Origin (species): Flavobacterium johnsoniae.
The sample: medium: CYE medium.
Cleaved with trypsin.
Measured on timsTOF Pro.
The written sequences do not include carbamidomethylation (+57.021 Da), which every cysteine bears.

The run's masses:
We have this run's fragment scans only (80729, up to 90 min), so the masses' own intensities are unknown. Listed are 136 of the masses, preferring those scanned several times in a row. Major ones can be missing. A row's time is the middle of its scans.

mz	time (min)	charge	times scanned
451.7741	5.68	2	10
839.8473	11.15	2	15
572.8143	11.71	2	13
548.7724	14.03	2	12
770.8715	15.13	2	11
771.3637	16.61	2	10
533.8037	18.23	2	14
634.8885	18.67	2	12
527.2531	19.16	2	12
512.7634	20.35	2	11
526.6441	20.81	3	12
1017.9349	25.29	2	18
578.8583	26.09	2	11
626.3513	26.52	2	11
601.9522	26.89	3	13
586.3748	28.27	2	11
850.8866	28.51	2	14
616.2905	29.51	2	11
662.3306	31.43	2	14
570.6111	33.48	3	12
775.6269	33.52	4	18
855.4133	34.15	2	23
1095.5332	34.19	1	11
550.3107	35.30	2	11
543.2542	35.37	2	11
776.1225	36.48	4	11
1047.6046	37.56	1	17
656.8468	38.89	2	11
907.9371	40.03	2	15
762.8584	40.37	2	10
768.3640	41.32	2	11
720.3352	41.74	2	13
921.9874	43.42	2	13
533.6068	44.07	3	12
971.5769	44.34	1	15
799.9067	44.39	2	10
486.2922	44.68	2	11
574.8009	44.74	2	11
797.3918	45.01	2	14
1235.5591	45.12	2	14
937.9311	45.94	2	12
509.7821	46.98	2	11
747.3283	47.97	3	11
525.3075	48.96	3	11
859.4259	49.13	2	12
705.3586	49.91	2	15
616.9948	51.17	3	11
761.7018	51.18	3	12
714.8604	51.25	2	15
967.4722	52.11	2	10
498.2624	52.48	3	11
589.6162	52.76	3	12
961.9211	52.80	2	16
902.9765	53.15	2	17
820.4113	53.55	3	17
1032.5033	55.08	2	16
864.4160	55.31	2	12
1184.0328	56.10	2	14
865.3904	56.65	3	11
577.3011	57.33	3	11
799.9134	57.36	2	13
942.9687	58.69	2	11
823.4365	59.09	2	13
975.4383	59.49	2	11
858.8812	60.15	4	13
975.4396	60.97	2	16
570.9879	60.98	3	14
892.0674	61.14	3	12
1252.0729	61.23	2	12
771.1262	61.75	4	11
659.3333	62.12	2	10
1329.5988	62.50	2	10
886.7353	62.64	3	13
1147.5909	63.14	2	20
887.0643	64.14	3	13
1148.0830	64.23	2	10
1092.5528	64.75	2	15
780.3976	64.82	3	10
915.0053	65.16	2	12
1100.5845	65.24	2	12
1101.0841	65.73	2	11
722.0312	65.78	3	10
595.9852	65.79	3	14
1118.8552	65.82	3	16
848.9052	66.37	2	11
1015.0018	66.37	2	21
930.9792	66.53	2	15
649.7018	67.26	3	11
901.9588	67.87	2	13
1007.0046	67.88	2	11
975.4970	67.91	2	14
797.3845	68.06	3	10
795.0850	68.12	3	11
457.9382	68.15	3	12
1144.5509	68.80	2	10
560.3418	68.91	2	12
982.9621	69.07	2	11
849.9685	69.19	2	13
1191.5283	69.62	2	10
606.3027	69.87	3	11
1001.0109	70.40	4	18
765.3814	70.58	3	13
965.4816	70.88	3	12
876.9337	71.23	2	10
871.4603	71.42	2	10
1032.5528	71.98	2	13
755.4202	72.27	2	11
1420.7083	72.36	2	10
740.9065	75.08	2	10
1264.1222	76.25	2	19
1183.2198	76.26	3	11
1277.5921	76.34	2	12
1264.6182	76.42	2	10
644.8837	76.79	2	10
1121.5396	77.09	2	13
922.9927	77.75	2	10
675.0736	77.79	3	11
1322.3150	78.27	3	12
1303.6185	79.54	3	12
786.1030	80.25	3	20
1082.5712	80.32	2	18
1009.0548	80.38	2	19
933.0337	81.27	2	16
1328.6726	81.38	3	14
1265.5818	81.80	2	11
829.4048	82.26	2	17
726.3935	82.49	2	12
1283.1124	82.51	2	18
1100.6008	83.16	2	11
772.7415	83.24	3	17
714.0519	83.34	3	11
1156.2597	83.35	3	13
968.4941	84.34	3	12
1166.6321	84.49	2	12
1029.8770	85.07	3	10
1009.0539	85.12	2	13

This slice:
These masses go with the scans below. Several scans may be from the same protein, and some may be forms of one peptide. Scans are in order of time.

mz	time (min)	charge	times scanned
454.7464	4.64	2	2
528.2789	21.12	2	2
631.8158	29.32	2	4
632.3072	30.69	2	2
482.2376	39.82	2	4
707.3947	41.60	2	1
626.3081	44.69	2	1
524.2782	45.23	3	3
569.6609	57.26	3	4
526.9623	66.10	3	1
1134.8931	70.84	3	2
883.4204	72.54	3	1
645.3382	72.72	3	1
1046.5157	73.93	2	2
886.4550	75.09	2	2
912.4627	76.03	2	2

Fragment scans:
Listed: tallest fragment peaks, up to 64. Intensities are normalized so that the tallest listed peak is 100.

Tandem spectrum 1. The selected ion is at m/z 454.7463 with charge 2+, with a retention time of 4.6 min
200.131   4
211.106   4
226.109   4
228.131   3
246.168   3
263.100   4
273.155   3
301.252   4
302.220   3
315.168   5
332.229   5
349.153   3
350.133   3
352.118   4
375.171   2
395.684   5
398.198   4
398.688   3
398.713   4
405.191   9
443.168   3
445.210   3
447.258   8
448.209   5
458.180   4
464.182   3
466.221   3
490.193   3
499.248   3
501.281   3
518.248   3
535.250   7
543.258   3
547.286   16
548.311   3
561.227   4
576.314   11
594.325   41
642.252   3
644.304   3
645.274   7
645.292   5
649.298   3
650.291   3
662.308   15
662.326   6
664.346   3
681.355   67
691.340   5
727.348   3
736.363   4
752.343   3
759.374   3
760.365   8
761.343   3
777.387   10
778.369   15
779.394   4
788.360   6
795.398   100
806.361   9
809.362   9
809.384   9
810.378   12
Explained peaks:
mz,ion
332.229,y3
447.258,y4
594.325,y5
681.355,y6
795.398,y7
398.198,y7^2
228.131,b2
315.168,b3
576.314,y5-H2O
777.387,y7-H2O
778.369,y7-NH3
211.106,b2-NH3
445.210,b4-NH3
263.100,int. FD
350.133,int. SFD
Best match: INSFDGKK
Confidence: 99%
Protein: Multifunctional fusion protein (secDF, Q5I6C2)

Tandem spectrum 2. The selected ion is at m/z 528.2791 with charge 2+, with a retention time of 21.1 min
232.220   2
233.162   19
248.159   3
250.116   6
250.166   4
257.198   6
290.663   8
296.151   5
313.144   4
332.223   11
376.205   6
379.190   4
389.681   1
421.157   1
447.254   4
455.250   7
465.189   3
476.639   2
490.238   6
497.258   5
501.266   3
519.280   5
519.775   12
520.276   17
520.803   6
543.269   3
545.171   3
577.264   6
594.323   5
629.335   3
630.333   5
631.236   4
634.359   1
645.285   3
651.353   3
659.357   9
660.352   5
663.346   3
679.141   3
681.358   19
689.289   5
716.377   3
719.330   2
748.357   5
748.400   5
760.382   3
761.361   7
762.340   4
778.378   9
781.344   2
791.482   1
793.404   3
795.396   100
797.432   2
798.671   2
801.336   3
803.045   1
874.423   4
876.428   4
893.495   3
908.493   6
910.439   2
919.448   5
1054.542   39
Compared with scan 1, this peptide measures about 147.07 Da heavier. Shared peaks include that scan's y3, y4, y5, y6 and y7.
Explained peaks:
mz,ion
332.223,y3
447.254,y4
594.323,y5
681.358,y6
795.396,y7
908.493,y8
781.344,b7
257.198,y2-H2O
663.346,y6-H2O
778.378,y7-NH3
233.162,a2
519.280,precursor-H2O^2
519.775,precursor-NH3^2
Best match: FINSFDGKK
Confidence: 99%
Protein: Multifunctional fusion protein (secDF, Q5I6C2)

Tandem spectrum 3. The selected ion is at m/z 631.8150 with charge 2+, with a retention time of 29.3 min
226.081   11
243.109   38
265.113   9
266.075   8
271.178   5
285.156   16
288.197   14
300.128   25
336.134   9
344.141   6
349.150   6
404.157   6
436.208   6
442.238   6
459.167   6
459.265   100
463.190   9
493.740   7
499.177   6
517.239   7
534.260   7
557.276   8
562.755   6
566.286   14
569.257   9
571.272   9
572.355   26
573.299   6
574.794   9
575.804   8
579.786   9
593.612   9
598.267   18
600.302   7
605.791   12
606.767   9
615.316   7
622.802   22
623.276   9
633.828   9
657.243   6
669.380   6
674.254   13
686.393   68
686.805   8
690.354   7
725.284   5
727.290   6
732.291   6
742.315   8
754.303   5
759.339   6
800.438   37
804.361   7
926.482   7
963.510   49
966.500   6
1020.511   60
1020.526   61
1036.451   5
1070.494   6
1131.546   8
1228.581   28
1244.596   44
Explained peaks:
mz,ion
459.265,y4
572.355,y5
686.393,y6
800.438,y7
963.510,y8
1020.526,y9
574.794,y10^2
243.109,b2
300.128,b3
463.190,b4
804.361,b7
271.178,y2-NH3
442.238,y4-NH3
669.380,y6-NH3
1131.546,y10-NH3
566.286,y10-NH3^2
226.081,b2-NH3
674.254,b6-NH3
1070.494,b10-H2O
622.802,precursor-H2O^2
285.156,int. NIG
349.150,int. QGY
Best match: NQGYNNIGNLR
Confidence: 99%
Protein: SusC-like TonB-dependent receptor (Fjoh_1405, A5FK31)

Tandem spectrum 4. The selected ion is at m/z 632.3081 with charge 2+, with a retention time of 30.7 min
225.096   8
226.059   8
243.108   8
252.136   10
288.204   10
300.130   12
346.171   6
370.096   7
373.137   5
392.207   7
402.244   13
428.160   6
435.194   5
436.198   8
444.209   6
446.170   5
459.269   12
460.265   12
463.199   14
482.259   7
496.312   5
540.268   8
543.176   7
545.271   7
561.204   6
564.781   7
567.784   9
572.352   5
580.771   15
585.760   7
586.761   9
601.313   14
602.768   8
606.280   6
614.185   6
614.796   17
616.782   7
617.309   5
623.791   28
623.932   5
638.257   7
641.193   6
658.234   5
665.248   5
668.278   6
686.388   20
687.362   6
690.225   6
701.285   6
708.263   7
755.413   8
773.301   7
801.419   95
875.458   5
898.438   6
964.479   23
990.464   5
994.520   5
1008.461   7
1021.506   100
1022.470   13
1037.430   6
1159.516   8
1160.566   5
Relative to scan 3, this peptide measures about 0.99 Da heavier. Recurring here: that scan's b2, b3, b4, y4, y5 and y6. Shifted by that mass: that scan's y7 to 801.419, y8 to 964.479, y9 to 1021.506.
Explained peaks:
mz,ion
288.204,y2
402.244,y3
459.269,y4
572.352,y5
686.388,y6
801.419,y7
964.479,y8
1021.506,y9
243.108,b2
300.130,b3
463.199,b4
225.096,b2-H2O
446.170,b4-NH3
623.791,precursor-NH3^2
Best match: NQGYN(deam)NIGNLR
Confidence: 95%
Protein: SusC-like TonB-dependent receptor (Fjoh_1405, A5FK31)

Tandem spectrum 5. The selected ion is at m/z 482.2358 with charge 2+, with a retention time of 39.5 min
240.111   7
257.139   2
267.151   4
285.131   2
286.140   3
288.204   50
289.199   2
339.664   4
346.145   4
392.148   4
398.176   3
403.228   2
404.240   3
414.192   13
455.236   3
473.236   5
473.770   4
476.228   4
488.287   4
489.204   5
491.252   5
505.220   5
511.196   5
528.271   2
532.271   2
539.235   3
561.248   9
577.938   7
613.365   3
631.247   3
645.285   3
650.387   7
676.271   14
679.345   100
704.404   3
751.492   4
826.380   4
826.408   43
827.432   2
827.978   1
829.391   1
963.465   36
Explained peaks:
mz,ion
288.204,y2
403.228,y3
532.271,y4
679.345,y5
826.408,y6
285.131,b2
561.248,b4
676.271,b5
414.192,b3-H2O
257.139,a2
473.236,precursor-H2O^2
963.465,precursor
Best match: HFFEDLR
Confidence: 99%
Protein: SusC-like TonB-dependent receptor (Fjoh_1405, A5FK31)

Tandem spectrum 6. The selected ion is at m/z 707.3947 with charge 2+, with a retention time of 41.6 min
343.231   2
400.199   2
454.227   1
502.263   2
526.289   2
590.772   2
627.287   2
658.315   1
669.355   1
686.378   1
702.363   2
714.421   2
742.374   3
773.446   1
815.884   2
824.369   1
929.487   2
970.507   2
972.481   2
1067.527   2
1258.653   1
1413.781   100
Explained peaks:
mz,ion
773.446,y7
400.199,b3
742.374,b6
970.507,b8
1413.781,precursor
Best match: RNELQTVEIVGR
Confidence: 90%
Protein: TonB-dependent siderophore receptor (Fjoh_3331, A5FEM7)

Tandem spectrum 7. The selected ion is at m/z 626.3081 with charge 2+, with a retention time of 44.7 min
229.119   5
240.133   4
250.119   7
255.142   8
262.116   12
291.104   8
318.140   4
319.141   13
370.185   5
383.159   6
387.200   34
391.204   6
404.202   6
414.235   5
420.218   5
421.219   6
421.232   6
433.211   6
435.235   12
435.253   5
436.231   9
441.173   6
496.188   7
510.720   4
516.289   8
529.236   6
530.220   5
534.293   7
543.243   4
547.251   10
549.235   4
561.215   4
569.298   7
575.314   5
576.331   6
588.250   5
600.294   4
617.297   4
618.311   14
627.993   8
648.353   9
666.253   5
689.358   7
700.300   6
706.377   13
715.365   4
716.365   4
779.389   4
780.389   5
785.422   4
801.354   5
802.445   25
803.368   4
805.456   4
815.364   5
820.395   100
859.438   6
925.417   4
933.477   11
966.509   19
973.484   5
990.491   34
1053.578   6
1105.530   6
Explained peaks:
mz,ion
435.235,y3
534.293,y4
648.353,y5
820.395,y7
933.477,y8
990.491,y9
262.116,b2
319.141,b3
547.251,b5
255.142,y2-NH3
516.289,y4-H2O
803.368,y7-NH3
973.484,y9-NH3
529.236,b5-H2O
530.220,b5-NH3
700.300,b7-H2O
617.297,precursor-H2O^2
229.119,int. ID
Best match: FNGIDGNVYPR
Confidence: 99%
Protein: SusC-like TonB-dependent receptor (Fjoh_1405, A5FK31)

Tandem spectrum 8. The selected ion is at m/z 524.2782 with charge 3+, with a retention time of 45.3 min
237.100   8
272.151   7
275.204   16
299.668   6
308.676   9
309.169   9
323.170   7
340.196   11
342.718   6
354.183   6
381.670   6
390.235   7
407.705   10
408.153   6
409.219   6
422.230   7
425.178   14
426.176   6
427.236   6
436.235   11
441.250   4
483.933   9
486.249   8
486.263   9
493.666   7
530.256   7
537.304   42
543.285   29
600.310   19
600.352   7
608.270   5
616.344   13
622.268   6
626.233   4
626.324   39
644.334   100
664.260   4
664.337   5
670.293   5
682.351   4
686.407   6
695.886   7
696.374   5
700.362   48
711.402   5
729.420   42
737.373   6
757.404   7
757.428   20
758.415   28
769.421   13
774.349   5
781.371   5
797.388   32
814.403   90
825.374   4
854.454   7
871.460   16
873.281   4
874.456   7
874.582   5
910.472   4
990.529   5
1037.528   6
Explained peaks:
mz,ion
275.204,y2
390.235,y3
537.304,y4
700.362,y5
814.403,y6
407.705,y6^2
486.263,b4
543.285,b5
272.151,b5^2
644.334,b6
757.428,b7
871.460,b8
436.235,b8^2
682.351,y5-H2O
797.388,y6-NH3
910.472,y7-NH3
626.324,b6-H2O
427.236,b8-H2O^2
729.420,a7
425.178,int. NYF
Best match: DRITGTINYFDKK
Confidence: 50%
Other possibilities: DRITGTLNYFDKK - 50%
I/L variants: identical fragment masses.
Protein: SusC-like TonB-dependent receptor (Fjoh_1405, A5FK31)

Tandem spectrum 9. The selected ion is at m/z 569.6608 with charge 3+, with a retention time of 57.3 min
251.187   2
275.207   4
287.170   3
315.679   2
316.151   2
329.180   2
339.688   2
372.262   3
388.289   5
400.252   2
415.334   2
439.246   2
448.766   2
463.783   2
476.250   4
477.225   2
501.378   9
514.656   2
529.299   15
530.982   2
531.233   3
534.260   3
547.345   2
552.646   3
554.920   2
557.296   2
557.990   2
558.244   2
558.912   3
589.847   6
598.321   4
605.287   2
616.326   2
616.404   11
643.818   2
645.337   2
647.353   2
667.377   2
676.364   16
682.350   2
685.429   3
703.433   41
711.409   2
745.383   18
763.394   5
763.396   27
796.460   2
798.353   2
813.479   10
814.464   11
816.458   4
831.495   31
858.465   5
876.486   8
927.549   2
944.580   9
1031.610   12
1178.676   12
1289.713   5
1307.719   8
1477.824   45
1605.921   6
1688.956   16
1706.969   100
Explained peaks:
mz,ion
275.207,y2
388.289,y3
501.378,y4
251.187,y4^2
616.404,y5
703.433,y6
831.495,y7
944.580,y8
1031.610,y9
1178.676,y10
589.847,y10^2
1307.719,y11
1477.824,y13
1605.921,y14
287.170,b3
400.252,b4
529.299,b5
676.364,b6
763.396,b7
876.486,b8
685.429,y6-H2O
813.479,y7-H2O
814.464,y7-NH3
927.549,y8-NH3
463.783,y8-H2O^2
1289.713,y11-H2O
745.383,b7-H2O
858.465,b8-H2O
372.262,a4
1706.969,precursor
316.151,int. SDI
329.180,int. SLQ
476.250,int. FSLQ
Best match: TKGLEFSLQSDIIKK
Confidence: 99%
Protein: SusC-like TonB-dependent receptor (Fjoh_1405, A5FK31)

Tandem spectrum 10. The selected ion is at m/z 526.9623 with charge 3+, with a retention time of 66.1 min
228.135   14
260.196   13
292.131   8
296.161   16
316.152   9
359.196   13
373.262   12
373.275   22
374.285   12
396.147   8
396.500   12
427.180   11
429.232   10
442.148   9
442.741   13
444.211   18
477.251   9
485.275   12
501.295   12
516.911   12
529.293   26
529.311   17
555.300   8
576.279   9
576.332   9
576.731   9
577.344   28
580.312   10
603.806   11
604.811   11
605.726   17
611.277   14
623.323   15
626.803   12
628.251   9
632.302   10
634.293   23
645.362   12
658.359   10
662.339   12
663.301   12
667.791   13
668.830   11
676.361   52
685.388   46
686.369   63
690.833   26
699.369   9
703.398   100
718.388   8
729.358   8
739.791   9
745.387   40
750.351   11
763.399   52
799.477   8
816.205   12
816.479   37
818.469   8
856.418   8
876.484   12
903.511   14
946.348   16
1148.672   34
Relative to scan 9, the neutral mass is about 128.10 Da lighter. Recurring here: scan 9's b5, b6, b7 and b8. Moved by the same mass: that scan's y3 to 260.196 (y2 here), y4 to 373.275 (y3 here), y7 to 703.398 (y6 here), y8 to 816.479 (y7 here), y9 to 903.511 (y8 here).
Explained peaks:
mz,ion
260.196,y2
373.275,y3
703.398,y6
816.479,y7
903.511,y8
529.293,b5
676.361,b6
763.399,b7
876.484,b8
603.806,b11^2
685.388,y6-H2O
686.369,y6-NH3
658.359,b6-H2O
745.387,b7-H2O
429.232,int. SDII
Best match: TKGLEFSLQSDIIK
Confidence: 90%
Protein: SusC-like TonB-dependent receptor (Fjoh_1405, A5FK31)

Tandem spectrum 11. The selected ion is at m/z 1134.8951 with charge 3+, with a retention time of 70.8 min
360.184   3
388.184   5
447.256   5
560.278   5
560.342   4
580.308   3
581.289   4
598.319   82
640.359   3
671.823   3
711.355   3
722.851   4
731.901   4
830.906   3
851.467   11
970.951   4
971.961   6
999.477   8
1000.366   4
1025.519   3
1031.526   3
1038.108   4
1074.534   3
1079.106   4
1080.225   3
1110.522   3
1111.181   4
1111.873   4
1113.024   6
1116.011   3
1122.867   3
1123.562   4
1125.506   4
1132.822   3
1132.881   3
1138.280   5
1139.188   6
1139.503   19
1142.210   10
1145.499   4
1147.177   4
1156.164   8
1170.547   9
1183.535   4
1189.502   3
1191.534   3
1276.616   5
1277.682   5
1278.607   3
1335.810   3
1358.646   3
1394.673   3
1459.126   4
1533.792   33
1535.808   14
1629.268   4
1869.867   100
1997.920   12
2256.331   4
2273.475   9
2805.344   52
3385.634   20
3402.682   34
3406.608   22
Explained peaks:
mz,ion
447.256,y4
560.342,y5
1869.867,y18
970.951,y19^2
1997.920,y20
999.477,y20^2
1113.024,y22^2
1276.616,y25^2
2805.344,y28
388.184,b4
598.319,b6
851.467,b9
1277.682,b13
1533.792,b16
560.278,y10-H2O^2
1394.673,y28-NH3^2
580.308,b6-H2O
581.289,b6-NH3
Best match: TTGQPIPGVNVNVQGAPN(deam)GASTGFDGNYQLSNVK
Confidence: 65%
Other possibilities: TTGQPIPGVNVNVQGAPNGASTGFDGN(deam)YQLSNVK - 15%; TTGQPIPGVNVNVQGAPNGASTGFDGNYQ(deam)LSNVK - 5%; other - 15%
The site of the modification is ambiguous.
Protein: SusC-like TonB-dependent receptor (Fjoh_1405, A5FK31)

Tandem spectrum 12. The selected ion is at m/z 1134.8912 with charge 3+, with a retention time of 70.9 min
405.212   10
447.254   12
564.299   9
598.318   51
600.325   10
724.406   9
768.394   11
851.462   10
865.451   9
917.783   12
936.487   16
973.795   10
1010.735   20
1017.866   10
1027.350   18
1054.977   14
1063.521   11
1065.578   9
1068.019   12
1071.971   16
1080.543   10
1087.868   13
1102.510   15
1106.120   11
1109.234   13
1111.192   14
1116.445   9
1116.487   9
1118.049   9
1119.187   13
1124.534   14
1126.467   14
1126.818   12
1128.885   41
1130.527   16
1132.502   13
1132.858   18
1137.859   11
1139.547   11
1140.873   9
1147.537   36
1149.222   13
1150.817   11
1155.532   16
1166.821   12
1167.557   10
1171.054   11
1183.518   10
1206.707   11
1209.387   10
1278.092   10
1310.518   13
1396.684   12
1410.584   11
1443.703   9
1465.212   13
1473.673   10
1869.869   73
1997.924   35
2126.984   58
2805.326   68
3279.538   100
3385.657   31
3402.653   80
Explained peaks:
mz,ion
447.254,y4
1869.869,y18
1997.924,y20
2805.326,y28
598.318,b6
851.462,b9
1054.977,y21-NH3^2
1128.885,precursor-H2O^3
3402.653,precursor
405.212,int. YQL
Best match: TTGQPIPGVNVNVQGAPN(deam)GASTGFDGNYQLSNVK
Confidence: 35%
Other possibilities: TTGQPIPGVNVNVQGAPNGASTGFDGN(deam)YQLSNVK - 5%; other - 60%
The site of the modification is ambiguous.
Protein: SusC-like TonB-dependent receptor (Fjoh_1405, A5FK31), if the peptide is right

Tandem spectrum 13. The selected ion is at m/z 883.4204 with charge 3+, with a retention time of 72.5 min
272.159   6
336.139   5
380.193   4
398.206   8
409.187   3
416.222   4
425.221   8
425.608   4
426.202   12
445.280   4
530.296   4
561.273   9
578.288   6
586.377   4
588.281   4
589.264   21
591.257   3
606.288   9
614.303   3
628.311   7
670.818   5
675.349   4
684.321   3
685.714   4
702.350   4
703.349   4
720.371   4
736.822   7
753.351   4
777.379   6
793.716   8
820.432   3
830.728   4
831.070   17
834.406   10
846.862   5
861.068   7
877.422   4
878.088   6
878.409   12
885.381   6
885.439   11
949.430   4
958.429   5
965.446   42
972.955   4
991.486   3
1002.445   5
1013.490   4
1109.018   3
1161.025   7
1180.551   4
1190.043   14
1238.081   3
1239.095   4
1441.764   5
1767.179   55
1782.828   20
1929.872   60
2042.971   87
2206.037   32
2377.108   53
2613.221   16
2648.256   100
Explained peaks:
mz,ion
586.377,y5
670.818,y12^2
777.379,y14^2
834.406,y15^2
1782.828,y16
1929.872,y17
965.446,y17^2
2042.971,y18
2206.037,y19
2377.108,y21
830.728,y22^3
272.159,b3
606.288,b6
991.486,y9-NH3
561.273,y10-H2O^2
1013.490,y18-NH3^2
1180.551,y21-NH3^2
425.221,b5-H2O
426.202,b5-NH3
588.281,b6-H2O
589.264,b6-NH3
702.350,b7-NH3
877.422,precursor-H2O^3
2648.256,precursor
Best match: ASLGNYIFDNVNSNMGYSDAALRR
Confidence: 90%
Protein: SusC-like TonB-dependent receptor (Fjoh_1405, A5FK31)

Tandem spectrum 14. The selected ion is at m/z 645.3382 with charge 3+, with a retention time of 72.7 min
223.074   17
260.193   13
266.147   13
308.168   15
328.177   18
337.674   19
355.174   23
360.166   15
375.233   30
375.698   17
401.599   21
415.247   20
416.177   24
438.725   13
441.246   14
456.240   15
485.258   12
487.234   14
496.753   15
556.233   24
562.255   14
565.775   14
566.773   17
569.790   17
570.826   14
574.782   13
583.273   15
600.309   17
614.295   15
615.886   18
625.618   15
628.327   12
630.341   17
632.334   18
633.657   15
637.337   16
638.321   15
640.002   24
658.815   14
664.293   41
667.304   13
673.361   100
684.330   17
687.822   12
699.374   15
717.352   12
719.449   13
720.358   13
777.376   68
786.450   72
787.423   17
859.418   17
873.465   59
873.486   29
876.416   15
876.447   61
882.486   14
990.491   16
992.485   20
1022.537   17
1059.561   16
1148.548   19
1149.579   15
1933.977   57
Explained peaks:
mz,ion
375.233,y3
673.361,y6
786.450,y7
873.486,y8
664.293,b6
777.376,b7
876.447,b8
438.725,b8^2
990.491,b9
1148.548,b11
574.782,b11^2
441.246,y4-NH3
328.177,y6-H2O^2
859.418,b8-NH3
487.234,b9-NH3^2
565.775,b11-H2O^2
Best match: KGSFEDIVNASINTT(-h2o)LSR
Confidence: 30%
Other possibilities: KGSFEDIVNASINT(-h2o)TLSR - 5%; other - 65%
The site of the modification is ambiguous.
Protein: Multifunctional fusion protein (secDF, Q5I6C2), if the peptide is right

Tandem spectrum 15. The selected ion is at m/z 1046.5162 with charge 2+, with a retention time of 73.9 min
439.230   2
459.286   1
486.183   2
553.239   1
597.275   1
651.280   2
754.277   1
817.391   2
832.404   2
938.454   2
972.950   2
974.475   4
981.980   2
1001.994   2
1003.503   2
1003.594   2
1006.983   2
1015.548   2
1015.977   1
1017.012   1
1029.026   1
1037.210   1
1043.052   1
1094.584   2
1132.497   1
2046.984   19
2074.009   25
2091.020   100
Explained peaks: no ion series assigned
Best match: no peptide assigned

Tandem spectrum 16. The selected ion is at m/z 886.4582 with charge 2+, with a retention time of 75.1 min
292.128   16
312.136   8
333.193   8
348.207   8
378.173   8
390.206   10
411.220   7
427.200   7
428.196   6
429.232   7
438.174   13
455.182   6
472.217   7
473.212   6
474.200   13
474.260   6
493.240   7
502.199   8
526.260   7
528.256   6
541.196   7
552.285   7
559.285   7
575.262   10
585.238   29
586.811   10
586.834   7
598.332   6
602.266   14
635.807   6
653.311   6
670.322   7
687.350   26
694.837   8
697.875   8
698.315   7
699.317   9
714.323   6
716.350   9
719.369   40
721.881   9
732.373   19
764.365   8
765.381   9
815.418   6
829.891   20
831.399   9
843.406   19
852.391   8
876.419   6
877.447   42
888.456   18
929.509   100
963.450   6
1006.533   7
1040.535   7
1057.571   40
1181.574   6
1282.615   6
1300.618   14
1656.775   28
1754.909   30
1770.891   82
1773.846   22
Explained peaks:
mz,ion
719.369,y6
929.509,y8
1057.571,y9
292.128,b2
602.266,b4
843.406,b6
815.418,y7-NH3
1040.535,y9-NH3
732.373,y12-NH3^2
438.174,b3-NH3
585.238,b4-NH3
698.315,b5-NH3
427.200,a3
877.447,precursor-H2O^2
474.200,int. YYF
552.285,int. YFLQ
Best match: QYYFLQPLTSNIER
Confidence: 90%
Protein: TonB-dependent siderophore receptor (Fjoh_3331, A5FEM7)

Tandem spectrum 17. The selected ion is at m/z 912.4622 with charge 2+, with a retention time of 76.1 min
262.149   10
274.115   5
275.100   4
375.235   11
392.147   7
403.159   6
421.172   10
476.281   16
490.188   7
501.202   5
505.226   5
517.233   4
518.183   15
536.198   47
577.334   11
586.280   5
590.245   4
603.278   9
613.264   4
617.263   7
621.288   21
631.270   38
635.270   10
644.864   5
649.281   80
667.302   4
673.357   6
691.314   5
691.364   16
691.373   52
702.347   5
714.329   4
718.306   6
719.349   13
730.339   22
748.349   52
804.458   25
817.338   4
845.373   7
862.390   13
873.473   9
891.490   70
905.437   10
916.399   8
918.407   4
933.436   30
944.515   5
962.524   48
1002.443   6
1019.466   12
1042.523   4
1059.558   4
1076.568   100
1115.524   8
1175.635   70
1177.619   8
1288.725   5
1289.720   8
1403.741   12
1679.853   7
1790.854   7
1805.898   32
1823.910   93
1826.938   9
Explained peaks:
mz,ion
262.149,y2
375.235,y3
476.281,y4
577.334,y5
691.373,y6
804.458,y7
891.490,y8
962.524,y9
1076.568,y10
1175.635,y11
1288.725,y12
644.864,y12^2
1403.741,y13
1679.853,y15
421.172,b4
536.198,b5
649.281,b6
748.349,b7
862.390,b8
933.436,b9
673.357,y6-H2O
873.473,y8-H2O
944.515,y9-H2O
274.115,b3-H2O
403.159,b4-H2O
518.183,b5-H2O
631.270,b6-H2O
730.339,b7-H2O
845.373,b8-NH3
916.399,b9-NH3
1002.443,b10-H2O
1115.524,b11-H2O
621.288,a6
905.437,a9
1823.910,precursor
392.147,int. FED
505.226,int. FEDI
Best match: GSFEDIVNASINTTLSR
Confidence: 99%
Protein: Multifunctional fusion protein (secDF, Q5I6C2)

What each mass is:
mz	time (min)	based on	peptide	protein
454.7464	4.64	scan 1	INSFDGKK	secDF
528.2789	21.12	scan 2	FINSFDGKK	secDF
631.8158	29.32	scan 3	NQGYNNIGNLR	SusC-like TonB-dependent receptor (A5FK31)
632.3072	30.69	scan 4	NQGYN(deam)NIGNLR	SusC-like TonB-dependent receptor (A5FK31)
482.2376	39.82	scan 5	HFFEDLR	SusC-like TonB-dependent receptor (A5FK31)
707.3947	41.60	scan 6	RNELQTVEIVGR	TonB-dependent siderophore receptor (A5FEM7)
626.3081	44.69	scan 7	FNGIDGNVYPR	SusC-like TonB-dependent receptor (A5FK31)
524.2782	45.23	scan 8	DRITGTINYFDKK (I or L uncertain)	SusC-like TonB-dependent receptor (A5FK31)
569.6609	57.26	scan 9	TKGLEFSLQSDIIKK	SusC-like TonB-dependent receptor (A5FK31)
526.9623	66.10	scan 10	TKGLEFSLQSDIIK	SusC-like TonB-dependent receptor (A5FK31)
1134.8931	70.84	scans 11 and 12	TTGQPIPGVNVNVQGAPN(deam)GASTGFDGNYQLSNVK (site uncertain)	SusC-like TonB-dependent receptor (A5FK31)
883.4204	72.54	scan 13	ASLGNYIFDNVNSNMGYSDAALRR	SusC-like TonB-dependent receptor (A5FK31)
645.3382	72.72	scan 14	KGSFEDIVNASINTT(-h2o)LSR (only a guess)	secDF, if the peptide is right
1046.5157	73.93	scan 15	unassigned	-
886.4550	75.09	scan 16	QYYFLQPLTSNIER	TonB-dependent siderophore receptor (A5FEM7)
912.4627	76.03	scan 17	GSFEDIVNASINTTLSR	secDF

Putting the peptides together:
- Scans 1, 2 and 17: 3 peptides of Multifunctional fusion protein (secDF, Q5I6C2). These scans cover residues 786-794 and 907-923 of its 991 residues. Scan 14 may belong here too.
- Scans 3, 4, 5, 7, 8, 9, 10, 11 and 13: 8 peptides of SusC-like TonB-dependent receptor (Fjoh_1405, A5FK31). These scans cover residues 33-66, 443-449, 691-703, 721-746, 866-889 and 971-981 of its 993 residues. Scan 12 may belong here too.
- Scans 6 and 16: 2 peptides of TonB-dependent siderophore receptor (Fjoh_3331, A5FEM7). These scans cover residues 41-52 and 135-148 of its 766 residues.